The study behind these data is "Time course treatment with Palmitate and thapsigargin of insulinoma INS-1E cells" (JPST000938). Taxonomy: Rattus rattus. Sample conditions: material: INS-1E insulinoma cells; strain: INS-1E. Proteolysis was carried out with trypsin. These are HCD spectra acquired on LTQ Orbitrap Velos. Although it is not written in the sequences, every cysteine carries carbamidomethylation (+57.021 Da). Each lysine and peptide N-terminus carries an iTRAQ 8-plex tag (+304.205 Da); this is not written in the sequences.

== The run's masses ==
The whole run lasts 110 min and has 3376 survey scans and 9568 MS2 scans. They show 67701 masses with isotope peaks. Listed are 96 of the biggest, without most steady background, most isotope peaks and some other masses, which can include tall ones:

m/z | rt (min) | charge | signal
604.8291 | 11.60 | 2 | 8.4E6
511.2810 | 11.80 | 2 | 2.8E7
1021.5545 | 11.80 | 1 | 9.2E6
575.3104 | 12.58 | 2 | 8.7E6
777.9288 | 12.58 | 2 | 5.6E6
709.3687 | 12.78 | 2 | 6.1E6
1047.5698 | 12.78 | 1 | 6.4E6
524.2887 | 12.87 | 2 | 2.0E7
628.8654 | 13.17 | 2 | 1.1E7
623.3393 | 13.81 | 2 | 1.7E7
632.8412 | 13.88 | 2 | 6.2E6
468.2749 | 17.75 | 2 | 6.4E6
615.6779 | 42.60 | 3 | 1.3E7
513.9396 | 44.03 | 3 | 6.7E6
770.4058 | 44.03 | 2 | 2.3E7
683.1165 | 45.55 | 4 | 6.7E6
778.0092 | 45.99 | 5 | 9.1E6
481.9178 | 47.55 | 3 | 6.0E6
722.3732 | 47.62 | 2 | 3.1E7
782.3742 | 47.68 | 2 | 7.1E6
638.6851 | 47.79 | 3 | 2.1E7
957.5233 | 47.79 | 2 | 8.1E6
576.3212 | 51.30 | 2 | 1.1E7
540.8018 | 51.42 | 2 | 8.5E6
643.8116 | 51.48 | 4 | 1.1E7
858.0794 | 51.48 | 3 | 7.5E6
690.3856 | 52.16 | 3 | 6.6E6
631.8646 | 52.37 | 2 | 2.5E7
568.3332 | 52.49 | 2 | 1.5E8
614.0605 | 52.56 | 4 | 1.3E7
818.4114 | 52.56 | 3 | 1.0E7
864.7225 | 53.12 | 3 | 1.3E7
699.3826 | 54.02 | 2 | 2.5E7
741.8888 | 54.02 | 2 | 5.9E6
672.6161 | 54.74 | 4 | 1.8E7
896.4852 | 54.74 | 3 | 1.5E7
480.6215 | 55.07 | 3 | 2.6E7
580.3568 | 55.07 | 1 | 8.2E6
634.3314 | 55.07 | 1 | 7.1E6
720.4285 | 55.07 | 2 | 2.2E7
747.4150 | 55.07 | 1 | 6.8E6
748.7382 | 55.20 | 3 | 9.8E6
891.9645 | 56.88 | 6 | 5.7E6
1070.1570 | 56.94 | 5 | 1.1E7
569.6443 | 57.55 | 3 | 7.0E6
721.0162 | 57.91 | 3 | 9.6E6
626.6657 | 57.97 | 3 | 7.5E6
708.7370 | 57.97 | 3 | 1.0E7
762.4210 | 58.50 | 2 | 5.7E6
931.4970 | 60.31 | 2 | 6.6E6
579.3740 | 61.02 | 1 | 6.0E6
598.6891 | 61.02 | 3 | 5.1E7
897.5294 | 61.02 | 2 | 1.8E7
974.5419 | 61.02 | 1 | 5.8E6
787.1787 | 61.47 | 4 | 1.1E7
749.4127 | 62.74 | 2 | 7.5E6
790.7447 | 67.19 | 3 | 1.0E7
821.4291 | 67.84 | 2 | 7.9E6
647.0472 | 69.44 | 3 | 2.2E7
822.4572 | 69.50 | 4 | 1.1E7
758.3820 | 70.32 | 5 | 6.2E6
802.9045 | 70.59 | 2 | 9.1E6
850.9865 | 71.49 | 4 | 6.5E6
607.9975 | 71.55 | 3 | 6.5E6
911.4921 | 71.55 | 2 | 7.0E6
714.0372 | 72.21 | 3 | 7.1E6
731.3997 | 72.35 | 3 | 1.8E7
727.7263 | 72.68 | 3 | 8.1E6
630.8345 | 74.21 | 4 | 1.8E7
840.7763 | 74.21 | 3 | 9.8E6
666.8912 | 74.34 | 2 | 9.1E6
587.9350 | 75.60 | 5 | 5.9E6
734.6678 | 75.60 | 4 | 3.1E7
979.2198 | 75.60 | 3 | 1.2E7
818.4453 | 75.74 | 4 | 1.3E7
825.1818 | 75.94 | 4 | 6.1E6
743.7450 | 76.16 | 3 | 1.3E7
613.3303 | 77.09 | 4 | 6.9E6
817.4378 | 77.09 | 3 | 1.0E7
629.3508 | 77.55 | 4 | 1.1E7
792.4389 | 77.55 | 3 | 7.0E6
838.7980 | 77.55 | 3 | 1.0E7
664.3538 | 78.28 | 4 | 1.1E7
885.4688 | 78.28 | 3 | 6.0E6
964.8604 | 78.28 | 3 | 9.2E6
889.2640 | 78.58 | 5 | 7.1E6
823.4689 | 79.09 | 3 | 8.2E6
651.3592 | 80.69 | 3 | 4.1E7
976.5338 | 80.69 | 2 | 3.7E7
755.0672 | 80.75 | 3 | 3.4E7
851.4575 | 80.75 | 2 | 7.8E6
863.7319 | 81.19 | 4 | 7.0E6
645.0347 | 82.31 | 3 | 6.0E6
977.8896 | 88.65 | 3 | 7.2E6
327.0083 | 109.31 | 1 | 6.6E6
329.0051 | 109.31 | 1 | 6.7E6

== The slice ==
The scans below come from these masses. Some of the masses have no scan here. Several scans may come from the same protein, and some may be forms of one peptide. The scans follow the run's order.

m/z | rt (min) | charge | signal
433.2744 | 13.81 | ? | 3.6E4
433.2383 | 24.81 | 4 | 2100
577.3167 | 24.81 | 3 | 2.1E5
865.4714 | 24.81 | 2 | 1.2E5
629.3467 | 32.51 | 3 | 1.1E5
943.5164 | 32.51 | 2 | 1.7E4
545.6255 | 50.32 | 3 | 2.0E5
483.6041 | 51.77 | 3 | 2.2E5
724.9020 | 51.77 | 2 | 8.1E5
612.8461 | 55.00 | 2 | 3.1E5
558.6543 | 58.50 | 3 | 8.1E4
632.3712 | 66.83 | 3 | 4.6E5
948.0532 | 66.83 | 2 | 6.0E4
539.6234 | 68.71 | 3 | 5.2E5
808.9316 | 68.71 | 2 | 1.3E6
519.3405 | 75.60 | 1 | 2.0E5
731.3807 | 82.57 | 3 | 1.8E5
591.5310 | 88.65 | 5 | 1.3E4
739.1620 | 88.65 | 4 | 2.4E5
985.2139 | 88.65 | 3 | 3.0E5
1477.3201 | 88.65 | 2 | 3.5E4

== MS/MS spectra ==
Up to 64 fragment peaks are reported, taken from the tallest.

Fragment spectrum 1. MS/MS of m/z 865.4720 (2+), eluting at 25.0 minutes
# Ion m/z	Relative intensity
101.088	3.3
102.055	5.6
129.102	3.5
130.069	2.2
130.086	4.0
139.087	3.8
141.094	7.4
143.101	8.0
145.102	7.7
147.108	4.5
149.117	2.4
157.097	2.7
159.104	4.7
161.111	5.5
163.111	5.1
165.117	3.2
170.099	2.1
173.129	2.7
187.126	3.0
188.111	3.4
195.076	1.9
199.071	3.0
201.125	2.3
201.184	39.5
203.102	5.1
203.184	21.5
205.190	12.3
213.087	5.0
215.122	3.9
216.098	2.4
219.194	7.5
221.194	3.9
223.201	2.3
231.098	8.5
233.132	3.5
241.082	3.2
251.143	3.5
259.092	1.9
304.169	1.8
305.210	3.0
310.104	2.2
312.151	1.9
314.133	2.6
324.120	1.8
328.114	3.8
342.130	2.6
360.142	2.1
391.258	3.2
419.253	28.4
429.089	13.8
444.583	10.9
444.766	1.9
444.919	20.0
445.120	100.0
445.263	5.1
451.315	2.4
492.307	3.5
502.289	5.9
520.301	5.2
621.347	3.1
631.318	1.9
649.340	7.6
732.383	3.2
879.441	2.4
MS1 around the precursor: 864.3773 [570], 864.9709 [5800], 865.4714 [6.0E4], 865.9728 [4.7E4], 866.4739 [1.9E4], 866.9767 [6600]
Sequence: NTETEESLAK (probable, 90%)
From: Guanylate kinase (Guk1, A6HEY0, Rattus norvegicus)
Annotation: y1 = 451.315; b1 = 419.253; b2 = 520.301; b3 = 649.340; b5 = 879.441; b2-H2O = 502.289; b4-H2O = 732.383; a1 = 391.258; a2 = 492.307; a3 = 621.347; immonium E = 102.055; whole tag = 305.210

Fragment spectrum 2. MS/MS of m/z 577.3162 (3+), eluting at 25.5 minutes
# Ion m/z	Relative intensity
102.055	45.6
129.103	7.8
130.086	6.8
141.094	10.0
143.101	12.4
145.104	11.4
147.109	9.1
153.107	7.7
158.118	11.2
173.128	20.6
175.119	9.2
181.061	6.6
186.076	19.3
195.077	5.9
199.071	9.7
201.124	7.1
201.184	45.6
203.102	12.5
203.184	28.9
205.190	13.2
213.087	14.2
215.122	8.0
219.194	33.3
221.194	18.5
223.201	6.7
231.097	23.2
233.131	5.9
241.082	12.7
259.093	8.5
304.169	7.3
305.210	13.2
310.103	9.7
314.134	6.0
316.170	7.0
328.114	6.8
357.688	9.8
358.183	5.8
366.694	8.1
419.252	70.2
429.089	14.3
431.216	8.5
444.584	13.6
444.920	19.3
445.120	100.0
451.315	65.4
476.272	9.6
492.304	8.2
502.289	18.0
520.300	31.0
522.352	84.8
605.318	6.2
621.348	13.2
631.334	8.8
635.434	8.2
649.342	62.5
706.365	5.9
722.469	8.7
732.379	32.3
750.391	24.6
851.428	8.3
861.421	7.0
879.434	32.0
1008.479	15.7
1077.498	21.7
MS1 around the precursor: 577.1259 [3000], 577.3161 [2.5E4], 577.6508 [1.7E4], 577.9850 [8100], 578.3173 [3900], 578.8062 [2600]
Same neutral mass as scan 1, in a different charge state. The peaks in common include that scan's b1, b2, b3, b5 and y1.
Sequence: NTETEESLAK (confident, 99%)
From: Guanylate kinase (Guk1, A6HEY0, Rattus norvegicus)
Annotation: y1 = 451.315; y2 = 522.352; y3 = 635.434; y4 = 722.469; b1 = 419.252; b2 = 520.300; b3 = 649.342; b4 = 750.391; b5 = 879.434; b6 = 1008.479; b2-H2O = 502.289; b3-H2O = 631.334; b4-H2O = 732.379; b5-H2O = 861.421; b7-H2O = 1077.498; a2 = 492.304; a3 = 621.348; a5 = 851.428; internal SL-CO = 173.128; internal SL = 201.124; internal TE-CO = 203.102; internal TE-H2O = 213.087; internal TE = 231.097; internal EE-H2O = 241.082; internal EE = 259.093; immonium E = 102.055; whole tag = 305.210

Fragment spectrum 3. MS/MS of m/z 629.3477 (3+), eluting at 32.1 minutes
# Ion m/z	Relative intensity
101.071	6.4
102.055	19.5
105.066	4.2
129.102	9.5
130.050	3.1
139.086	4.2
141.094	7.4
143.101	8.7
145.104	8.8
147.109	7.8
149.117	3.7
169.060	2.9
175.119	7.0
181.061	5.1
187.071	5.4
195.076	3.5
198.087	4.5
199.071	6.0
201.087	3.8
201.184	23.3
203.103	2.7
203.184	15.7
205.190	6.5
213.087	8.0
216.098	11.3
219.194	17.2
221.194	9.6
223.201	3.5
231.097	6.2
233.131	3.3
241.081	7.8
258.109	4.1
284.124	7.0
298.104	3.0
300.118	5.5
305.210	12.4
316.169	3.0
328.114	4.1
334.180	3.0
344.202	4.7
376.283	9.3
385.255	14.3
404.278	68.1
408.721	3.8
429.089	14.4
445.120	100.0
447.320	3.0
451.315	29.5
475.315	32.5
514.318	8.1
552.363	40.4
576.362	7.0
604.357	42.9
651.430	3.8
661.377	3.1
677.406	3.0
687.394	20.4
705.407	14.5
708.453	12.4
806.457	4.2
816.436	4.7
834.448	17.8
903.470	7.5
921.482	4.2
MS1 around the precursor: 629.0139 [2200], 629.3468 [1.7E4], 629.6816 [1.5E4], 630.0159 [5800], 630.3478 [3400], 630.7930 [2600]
Sequence: VAETESQEGVTK (confident, 99%)
From: Biorientation of chromosomes in cell division 1-like 1 (Bod1l1, M0RC54, Rattus norvegicus)
Annotation: y1 = 451.315; y2 = 552.363; y3 = 651.430; y4 = 708.453; b1 = 404.278; b2 = 475.315; b3 = 604.357; b4 = 705.407; b5 = 834.448; b6 = 921.482; b4-H2O = 687.394; b5-H2O = 816.436; b6-H2O = 903.470; a1 = 376.283; a2 = 447.320; a3 = 576.362; a4 = 677.406; a5 = 806.457; internal EG-H2O = 169.060; internal EG = 187.071; internal SQ-H2O = 198.087; internal AE = 201.087; internal ET-CO = 203.103; internal ET-H2O = 213.087; internal SQ = 216.098; internal ET = 231.097; internal QE = 258.109; immonium Q = 101.071; immonium E = 102.055; whole tag = 305.210

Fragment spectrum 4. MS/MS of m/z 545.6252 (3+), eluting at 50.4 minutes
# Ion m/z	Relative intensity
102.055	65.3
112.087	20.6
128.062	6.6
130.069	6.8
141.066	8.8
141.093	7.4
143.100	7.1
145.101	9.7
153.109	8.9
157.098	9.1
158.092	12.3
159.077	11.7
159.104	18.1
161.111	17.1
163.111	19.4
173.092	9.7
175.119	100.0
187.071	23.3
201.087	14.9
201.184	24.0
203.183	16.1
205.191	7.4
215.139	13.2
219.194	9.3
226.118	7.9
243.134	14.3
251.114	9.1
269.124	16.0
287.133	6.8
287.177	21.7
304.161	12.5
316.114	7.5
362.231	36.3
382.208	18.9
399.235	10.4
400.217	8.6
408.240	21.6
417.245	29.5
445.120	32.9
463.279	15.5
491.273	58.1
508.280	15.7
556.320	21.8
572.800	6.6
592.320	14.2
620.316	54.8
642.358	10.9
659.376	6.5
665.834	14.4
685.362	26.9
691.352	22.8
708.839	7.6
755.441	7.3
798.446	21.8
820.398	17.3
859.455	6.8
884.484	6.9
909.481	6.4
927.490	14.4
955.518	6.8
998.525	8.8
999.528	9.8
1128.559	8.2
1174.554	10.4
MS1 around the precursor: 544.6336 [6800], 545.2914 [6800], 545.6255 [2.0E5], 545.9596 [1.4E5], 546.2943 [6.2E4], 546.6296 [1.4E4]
Sequence: GEEAELERLER (confident, 99%)
From: FERM domain containing 4A (Frmd4a, A0A8I6AR03, Rattus norvegicus)
Annotation: y1 = 175.119; y2 = 304.161; y3 = 417.245; y4^2+ = 287.177; y6^2+ = 408.240; y8^2+ = 508.280; y9^2+ = 572.800; y9^3+ = 382.208; b1 = 362.231; b2 = 491.273; b3 = 620.316; b4 = 691.352; b5 = 820.398; y1-NH3 = 158.092; y2-NH3 = 287.133; y3-H2O = 399.235; y3-NH3 = 400.217; y4-NH3 = 556.320; y5-NH3 = 685.362; y6-NH3 = 798.446; y7-NH3 = 927.490; y8-NH3 = 998.525; a2 = 463.279; a3 = 592.320; internal EA-CO = 173.092; internal EA = 201.087; internal EL-CO = 215.139; internal EL = 243.134; immonium E = 102.055; immonium R-NH3 = 112.087; y8-NH3 iso1 = 999.528

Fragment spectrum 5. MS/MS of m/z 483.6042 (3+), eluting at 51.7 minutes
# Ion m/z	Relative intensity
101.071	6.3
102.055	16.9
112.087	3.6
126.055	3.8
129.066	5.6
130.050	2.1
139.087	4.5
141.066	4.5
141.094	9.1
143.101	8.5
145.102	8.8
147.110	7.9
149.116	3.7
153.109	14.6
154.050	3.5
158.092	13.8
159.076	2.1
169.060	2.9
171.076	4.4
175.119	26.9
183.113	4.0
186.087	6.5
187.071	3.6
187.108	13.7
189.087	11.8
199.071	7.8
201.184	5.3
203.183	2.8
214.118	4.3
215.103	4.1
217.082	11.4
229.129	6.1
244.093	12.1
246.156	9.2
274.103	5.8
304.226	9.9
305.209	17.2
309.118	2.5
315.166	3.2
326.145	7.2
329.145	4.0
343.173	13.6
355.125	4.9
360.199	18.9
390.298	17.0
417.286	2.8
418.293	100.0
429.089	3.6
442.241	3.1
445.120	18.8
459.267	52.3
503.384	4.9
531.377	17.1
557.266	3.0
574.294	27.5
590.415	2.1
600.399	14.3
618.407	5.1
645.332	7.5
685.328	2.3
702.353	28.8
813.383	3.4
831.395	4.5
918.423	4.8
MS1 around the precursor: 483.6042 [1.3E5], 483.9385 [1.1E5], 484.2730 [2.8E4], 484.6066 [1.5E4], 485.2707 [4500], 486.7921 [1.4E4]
Sequence: LLSEGADVNAR (confident, 99%)
From: Mitochondrial disaggregase (Clpb, Q9WTT2, Rattus norvegicus)
Annotation: y1 = 175.119; y2 = 246.156; y3 = 360.199; y4 = 459.267; y5 = 574.294; y6 = 645.332; y7 = 702.353; y8 = 831.395; y9 = 918.423; b1 = 418.293; b2 = 531.377; b3 = 618.407; y1-NH3 = 158.092; y2-NH3 = 229.129; y3-NH3 = 343.173; y4-NH3 = 442.241; y5-NH3 = 557.266; y7-NH3 = 685.328; y8-H2O = 813.383; b3-H2O = 600.399; a1 = 390.298; a2 = 503.384; a3 = 590.415; internal GA-CO = 101.071; internal GA = 129.066; internal EG-CO = 159.076; internal EG-H2O = 169.060; internal NA = 186.087; internal EG = 187.071; internal DV-CO = 187.108; internal SE-CO = 189.087; internal SE-H2O = 199.071; internal VN = 214.118; internal DV = 215.103; internal SE = 217.082; internal GAD = 244.093; internal SEG = 274.103; internal DVN = 329.145; immonium E = 102.055; immonium R-NH3 = 112.087; whole tag = 305.209

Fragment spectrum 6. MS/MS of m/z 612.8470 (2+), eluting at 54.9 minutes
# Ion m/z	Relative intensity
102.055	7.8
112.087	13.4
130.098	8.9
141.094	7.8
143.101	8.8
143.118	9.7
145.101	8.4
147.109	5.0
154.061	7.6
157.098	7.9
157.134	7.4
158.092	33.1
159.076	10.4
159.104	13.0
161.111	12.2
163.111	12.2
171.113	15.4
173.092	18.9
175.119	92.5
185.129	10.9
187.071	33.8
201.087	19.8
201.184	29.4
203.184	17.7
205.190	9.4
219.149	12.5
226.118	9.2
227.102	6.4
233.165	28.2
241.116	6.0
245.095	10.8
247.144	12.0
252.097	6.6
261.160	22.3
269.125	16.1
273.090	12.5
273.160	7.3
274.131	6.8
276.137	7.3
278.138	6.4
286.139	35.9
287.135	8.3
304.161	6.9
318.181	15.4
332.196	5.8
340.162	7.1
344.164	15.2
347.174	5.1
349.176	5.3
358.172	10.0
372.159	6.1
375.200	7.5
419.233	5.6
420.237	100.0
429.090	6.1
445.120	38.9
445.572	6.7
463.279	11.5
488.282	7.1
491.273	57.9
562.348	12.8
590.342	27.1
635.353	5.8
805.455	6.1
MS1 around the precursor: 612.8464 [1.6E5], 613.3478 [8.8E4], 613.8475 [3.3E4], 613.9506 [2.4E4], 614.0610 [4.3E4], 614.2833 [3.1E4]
Sequence: DAVFLAER (confident, 99%)
From: Cell division cycle protein 27 homolog (Cdc27, Q4V8A2, Rattus norvegicus)
Annotation: y1 = 175.119; y2 = 304.161; y3 = 375.200; y4 = 488.282; y5 = 635.353; y5^2+ = 318.181; y7 = 805.455; b1 = 420.237; b2 = 491.273; b3 = 590.342; y1-NH3 = 158.092; y2-NH3 = 287.135; y3-NH3 = 358.172; a2 = 463.279; a3 = 562.348; internal FLA = 332.196; immonium E = 102.055; immonium R-NH3 = 112.087

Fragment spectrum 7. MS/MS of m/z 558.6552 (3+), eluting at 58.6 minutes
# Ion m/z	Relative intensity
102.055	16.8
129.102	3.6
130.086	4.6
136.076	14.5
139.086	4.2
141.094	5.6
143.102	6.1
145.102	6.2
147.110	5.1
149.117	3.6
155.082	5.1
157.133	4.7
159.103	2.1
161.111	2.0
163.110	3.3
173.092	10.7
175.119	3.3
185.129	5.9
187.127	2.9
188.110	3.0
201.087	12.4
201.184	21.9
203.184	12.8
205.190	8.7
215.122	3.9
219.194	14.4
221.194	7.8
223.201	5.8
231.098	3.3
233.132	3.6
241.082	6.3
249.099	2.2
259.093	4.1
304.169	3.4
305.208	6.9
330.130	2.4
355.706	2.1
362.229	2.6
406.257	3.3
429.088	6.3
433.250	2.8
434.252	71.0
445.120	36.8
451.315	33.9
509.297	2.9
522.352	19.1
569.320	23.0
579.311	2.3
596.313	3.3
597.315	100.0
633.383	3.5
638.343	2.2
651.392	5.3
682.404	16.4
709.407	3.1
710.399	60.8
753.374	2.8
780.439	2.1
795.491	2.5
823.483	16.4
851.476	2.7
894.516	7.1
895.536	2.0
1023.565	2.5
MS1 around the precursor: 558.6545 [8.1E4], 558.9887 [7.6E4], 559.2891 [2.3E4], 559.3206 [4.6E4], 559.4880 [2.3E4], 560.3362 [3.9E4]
Sequence: EYILAEEAK (confident, 99%)
From: procollagen-proline 4-dioxygenase (P4ha2, A0A8I6ASK1, Rattus norvegicus)
Annotation: y1 = 451.315; y2 = 522.352; y3 = 651.392; y4 = 780.439; y5 = 851.476; b1 = 434.252; b2 = 597.315; b3 = 710.399; b4 = 823.483; b5 = 894.516; b6 = 1023.565; y3-H2O = 633.383; b2-H2O = 579.311; a1 = 406.257; a2 = 569.320; a3 = 682.404; a4 = 795.491; internal LA-CO = 157.133; internal AE-CO = 173.092; internal LA = 185.129; internal AE = 201.087; internal EE-CO = 231.098; internal EE-H2O = 241.082; internal EE = 259.093; internal AEE = 330.130; immonium E = 102.055; immonium Y = 136.076; whole tag = 305.208

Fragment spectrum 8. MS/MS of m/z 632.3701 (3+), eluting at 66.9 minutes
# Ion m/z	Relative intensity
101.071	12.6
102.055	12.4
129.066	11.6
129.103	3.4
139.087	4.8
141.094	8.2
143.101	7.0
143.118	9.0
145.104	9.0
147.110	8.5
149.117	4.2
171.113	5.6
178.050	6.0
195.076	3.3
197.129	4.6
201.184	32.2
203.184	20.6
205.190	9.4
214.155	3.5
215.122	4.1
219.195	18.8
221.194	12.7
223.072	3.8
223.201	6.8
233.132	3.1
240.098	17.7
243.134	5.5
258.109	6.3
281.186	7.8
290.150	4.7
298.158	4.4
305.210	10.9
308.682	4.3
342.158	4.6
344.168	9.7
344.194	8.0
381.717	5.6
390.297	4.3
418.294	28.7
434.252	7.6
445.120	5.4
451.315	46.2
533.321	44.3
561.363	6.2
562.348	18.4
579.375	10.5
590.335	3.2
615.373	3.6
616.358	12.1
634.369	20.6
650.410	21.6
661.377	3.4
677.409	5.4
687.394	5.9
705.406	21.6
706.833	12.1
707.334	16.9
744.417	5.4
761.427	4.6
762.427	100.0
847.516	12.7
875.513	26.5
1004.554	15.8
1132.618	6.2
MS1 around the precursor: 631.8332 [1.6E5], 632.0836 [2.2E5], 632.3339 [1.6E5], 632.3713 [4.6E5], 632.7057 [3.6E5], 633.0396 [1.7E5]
Sequence: LDTAGLEQLAQK (confident, 99%)
From: Alanine--tRNA ligase, mitochondrial (Aars2, D3ZX08, Rattus norvegicus)
Annotation: y1 = 451.315; y2 = 579.375; y3 = 650.410; b1 = 418.294; b2 = 533.321; b3 = 634.369; b4 = 705.406; b5 = 762.427; b6 = 875.513; b7 = 1004.554; b8 = 1132.618; y2-H2O = 561.363; y2-NH3 = 562.348; b3-H2O = 616.358; b4-H2O = 687.394; b5-H2O = 744.417; a1 = 390.297; a4 = 677.409; a6 = 847.516; internal AG = 129.066; internal GL-CO = 143.118; internal GL = 171.113; internal EQ-H2O = 240.098; internal LE = 243.134; internal EQ = 258.109; immonium Q = 101.071; immonium E = 102.055; whole tag = 305.210

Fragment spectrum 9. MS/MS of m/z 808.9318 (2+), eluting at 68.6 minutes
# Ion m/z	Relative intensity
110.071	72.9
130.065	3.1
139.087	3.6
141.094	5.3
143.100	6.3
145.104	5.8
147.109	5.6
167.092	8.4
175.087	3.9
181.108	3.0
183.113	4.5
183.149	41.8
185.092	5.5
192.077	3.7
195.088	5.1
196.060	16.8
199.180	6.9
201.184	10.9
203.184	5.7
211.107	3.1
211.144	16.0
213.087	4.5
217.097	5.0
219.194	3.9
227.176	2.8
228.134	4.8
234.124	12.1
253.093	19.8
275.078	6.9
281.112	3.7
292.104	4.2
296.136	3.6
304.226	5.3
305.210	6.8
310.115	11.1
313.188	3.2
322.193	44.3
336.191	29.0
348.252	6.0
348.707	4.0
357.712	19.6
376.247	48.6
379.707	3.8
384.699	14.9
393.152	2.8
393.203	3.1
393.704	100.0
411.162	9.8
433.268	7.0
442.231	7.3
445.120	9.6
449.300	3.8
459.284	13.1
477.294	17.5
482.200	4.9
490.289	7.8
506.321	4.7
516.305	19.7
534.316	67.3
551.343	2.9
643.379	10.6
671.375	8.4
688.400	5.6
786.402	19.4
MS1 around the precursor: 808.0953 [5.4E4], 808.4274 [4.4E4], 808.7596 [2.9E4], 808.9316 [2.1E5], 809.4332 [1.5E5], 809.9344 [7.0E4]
Sequence: ATGHDPIILNFD (confident, 99%)
From: PrdX deacylase domain-containing protein 1 (Prorsd1, A0ABZ3NNM8, Rattus norvegicus)
Annotation: y2 = 281.112; b1 = 376.247; b2 = 477.294; b3 = 534.316; b4 = 671.375; b5 = 786.402; b6^2+ = 442.231; b2-H2O = 459.284; b3-H2O = 516.305; a1 = 348.252; a2 = 449.300; a3 = 506.321; a4 = 643.379; internal TGH = 296.136; internal GHD = 310.115; internal TGHD = 411.162; immonium H = 110.071; whole tag = 305.210

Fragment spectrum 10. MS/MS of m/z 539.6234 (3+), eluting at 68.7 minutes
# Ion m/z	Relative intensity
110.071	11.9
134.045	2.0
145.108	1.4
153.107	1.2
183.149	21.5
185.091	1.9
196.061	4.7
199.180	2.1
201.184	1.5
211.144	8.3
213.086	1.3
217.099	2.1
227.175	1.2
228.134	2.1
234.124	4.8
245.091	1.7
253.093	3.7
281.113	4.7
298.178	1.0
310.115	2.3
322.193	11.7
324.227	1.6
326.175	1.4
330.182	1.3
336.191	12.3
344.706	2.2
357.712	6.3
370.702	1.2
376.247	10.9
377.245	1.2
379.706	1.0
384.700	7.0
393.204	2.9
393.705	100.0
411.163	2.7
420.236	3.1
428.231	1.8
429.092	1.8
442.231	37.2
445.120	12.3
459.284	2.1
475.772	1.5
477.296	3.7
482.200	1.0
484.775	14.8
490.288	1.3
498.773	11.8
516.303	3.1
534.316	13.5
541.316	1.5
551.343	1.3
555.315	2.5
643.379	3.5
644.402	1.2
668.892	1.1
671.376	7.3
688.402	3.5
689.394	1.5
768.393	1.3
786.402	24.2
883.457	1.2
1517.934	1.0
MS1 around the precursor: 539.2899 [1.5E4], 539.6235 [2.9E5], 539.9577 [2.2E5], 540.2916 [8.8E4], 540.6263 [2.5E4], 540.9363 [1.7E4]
The same neutral mass as scan 9, at another charge and at about the same time. Shared peaks include that scan's b1, b2, b3, b4, b5, b6^2+ and y2.
Sequence: ATGHDPIILNFD (confident, 99%)
From: PrdX deacylase domain-containing protein 1 (Prorsd1, A0ABZ3NNM8, Rattus norvegicus)
Annotation: y1 = 134.045; y2 = 281.113; b1 = 376.247; b2 = 477.296; b3 = 534.316; b4 = 671.376; b4^2+ = 336.191; b5 = 786.402; b5^2+ = 393.705; b6 = 883.457; b6^2+ = 442.231; b7^2+ = 498.773; b8^2+ = 555.315; b2-H2O = 459.284; b3-H2O = 516.303; b5-H2O = 768.393; b5-H2O^2+ = 384.700; a4 = 643.379; internal PI-CO = 183.149; internal DP-CO = 185.091; internal II-CO = 199.180; internal PI = 211.144; internal DP = 213.086; internal II = 227.175; internal LN = 228.134; internal HD = 253.093; internal GHD = 310.115; internal PII = 324.227; internal DPI = 326.175; internal TGHD = 411.163; immonium H = 110.071; b1 iso1 = 377.245

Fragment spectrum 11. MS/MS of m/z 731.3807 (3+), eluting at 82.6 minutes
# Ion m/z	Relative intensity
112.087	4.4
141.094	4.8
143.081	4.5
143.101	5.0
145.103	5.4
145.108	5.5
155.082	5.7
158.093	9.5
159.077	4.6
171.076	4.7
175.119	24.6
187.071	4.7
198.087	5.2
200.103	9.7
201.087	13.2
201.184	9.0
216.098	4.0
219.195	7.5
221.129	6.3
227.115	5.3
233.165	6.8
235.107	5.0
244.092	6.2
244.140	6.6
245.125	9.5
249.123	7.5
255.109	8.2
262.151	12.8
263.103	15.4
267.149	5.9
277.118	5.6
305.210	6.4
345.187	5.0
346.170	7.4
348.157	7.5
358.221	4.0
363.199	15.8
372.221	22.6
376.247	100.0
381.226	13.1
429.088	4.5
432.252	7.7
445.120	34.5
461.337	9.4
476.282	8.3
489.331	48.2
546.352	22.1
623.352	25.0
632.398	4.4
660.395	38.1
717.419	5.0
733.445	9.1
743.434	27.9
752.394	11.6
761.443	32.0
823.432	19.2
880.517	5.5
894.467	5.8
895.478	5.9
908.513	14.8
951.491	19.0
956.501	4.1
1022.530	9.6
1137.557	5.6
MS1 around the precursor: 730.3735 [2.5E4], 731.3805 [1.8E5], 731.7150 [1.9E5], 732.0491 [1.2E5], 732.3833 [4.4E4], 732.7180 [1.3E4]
Sequence: AIGNTFFDAGAAEFLTSR (confident, 99%)
From: Pyridine nucleotide-disulfide oxidoreductase domain-containing protein 1 (Pyroxd1, Q68FS6, Rattus norvegicus)
Annotation: y1 = 175.119; y2 = 262.151; y3 = 363.199; y4 = 476.282; y5 = 623.352; y6 = 752.394; y7 = 823.432; y8 = 894.467; y9 = 951.491; y10 = 1022.530; y11 = 1137.557; b1 = 376.247; b2 = 489.331; b3 = 546.352; b4 = 660.395; b5 = 761.443; b6 = 908.513; y1-NH3 = 158.093; y2-H2O = 244.140; y2-NH3 = 245.125; y3-H2O = 345.187; y3-NH3 = 346.170; b5-H2O = 743.434; a2 = 461.337; a4 = 632.398; a5 = 733.445; a6 = 880.517; internal AA = 143.081; internal DA-CO = 159.077; internal DA = 187.071; internal NT-H2O = 198.087; internal AGA = 200.103; internal AE = 201.087; internal NT = 216.098; internal TF-CO = 221.129; internal FD-CO = 235.107; internal DAG = 244.092; internal TF = 249.123; internal FD = 263.103; internal EF = 277.118; internal AEF = 348.157; immonium R-NH3 = 112.087; whole tag = 305.210; y8 iso1 = 895.478

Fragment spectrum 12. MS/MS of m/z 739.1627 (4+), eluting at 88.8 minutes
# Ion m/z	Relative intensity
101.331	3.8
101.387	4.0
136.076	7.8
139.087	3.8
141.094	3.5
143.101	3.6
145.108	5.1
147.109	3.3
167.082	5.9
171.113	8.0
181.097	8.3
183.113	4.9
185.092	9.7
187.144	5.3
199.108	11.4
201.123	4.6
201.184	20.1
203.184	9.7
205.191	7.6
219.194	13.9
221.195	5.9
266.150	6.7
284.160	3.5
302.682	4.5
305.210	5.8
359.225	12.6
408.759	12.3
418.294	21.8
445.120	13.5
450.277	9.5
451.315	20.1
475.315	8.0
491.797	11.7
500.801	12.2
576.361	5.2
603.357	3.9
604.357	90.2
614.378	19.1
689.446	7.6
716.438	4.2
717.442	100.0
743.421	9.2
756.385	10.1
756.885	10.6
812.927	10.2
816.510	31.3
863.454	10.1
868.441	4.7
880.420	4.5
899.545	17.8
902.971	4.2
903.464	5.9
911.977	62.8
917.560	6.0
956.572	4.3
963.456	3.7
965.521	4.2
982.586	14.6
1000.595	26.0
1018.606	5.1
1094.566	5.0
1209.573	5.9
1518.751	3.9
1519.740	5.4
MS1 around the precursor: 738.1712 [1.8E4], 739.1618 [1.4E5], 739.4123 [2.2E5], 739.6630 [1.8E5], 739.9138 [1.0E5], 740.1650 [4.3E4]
Sequence: LGEIVTTIPTIGFNVETVEYK plus a sodium ion in place of a proton (+21.982 Da), site not determined (probable, 90%)
From: ADP-ribosylation factor 1 (Arf1, P84079, Rattus norvegicus) (or a close relative)
Annotation: y1 = 451.315; y2 = 614.378; y3 = 743.421; y6 = 1094.566; y10^2+ = 756.385; y11^2+ = 812.927; y12^2+ = 863.454; y13^2+ = 911.977; b1 = 418.294; b2 = 475.315; b3 = 604.357; b4 = 717.442; b5 = 816.510; b6 = 917.560; b7 = 1018.606; y13-H2O^2+ = 902.971; y13-NH3^2+ = 903.464; b6-H2O = 899.545; b7-H2O = 1000.595; a3 = 576.361; a4 = 689.446; internal IG = 171.113; internal PT-H2O = 181.097; internal VT-H2O = 183.113; internal PT = 199.108; internal VT = 201.123; immonium Y = 136.076; whole tag = 305.210; y10^2+ iso1 = 756.885

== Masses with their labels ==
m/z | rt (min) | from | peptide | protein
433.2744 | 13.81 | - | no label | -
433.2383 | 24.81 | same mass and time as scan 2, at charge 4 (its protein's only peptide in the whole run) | NTETEESLAK | Guk1 (rests on one peptide)
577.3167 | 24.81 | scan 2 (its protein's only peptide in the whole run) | NTETEESLAK | Guk1 (rests on one peptide)
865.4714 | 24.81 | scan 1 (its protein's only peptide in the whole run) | NTETEESLAK | Guk1 (rests on one peptide)
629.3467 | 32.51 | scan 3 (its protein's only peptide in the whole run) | VAETESQEGVTK | Bod1l1 (rests on one peptide)
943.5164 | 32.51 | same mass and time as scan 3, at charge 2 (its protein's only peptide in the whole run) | VAETESQEGVTK | Bod1l1 (rests on one peptide)
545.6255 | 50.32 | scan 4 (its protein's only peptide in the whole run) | GEEAELERLER | Frmd4a (rests on one peptide)
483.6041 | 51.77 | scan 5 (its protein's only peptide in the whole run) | LLSEGADVNAR | Clpb (rests on one peptide)
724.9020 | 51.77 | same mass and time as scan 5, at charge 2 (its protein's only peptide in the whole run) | LLSEGADVNAR | Clpb (rests on one peptide)
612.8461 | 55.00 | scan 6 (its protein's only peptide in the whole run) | DAVFLAER | Cdc27 (rests on one peptide)
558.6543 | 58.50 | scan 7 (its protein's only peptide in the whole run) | EYILAEEAK | P4ha2 (rests on one peptide)
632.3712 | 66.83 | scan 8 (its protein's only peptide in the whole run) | LDTAGLEQLAQK | Aars2 (rests on one peptide)
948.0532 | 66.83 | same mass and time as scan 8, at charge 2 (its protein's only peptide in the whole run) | LDTAGLEQLAQK | Aars2 (rests on one peptide)
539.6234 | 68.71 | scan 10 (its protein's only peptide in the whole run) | ATGHDPIILNFD | Prorsd1 (rests on one peptide)
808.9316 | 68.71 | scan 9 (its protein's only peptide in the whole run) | ATGHDPIILNFD | Prorsd1 (rests on one peptide)
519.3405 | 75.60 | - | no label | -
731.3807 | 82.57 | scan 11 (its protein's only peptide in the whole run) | AIGNTFFDAGAAEFLTSR | Pyroxd1 (rests on one peptide)
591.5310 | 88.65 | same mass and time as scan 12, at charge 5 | LGEIVTTIPTIGFNVETVEYK plus a sodium ion in place of a proton (+21.982 Da), site not determined | Arf1 (or a close relative)
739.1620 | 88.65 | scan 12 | LGEIVTTIPTIGFNVETVEYK and a sodium ion in place of a proton (+21.982 Da), position not fixed by the fragments | Arf1 (or a close relative)
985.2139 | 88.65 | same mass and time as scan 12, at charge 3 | LGEIVTTIPTIGFNVETVEYK, carrying a sodium ion in place of a proton (+21.982 Da) at an undetermined site | Arf1 (or a close relative)
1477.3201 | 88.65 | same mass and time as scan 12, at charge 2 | LGEIVTTIPTIGFNVETVEYK with a sodium ion in place of a proton (+21.982 Da); the site is not settled | Arf1 (or a close relative)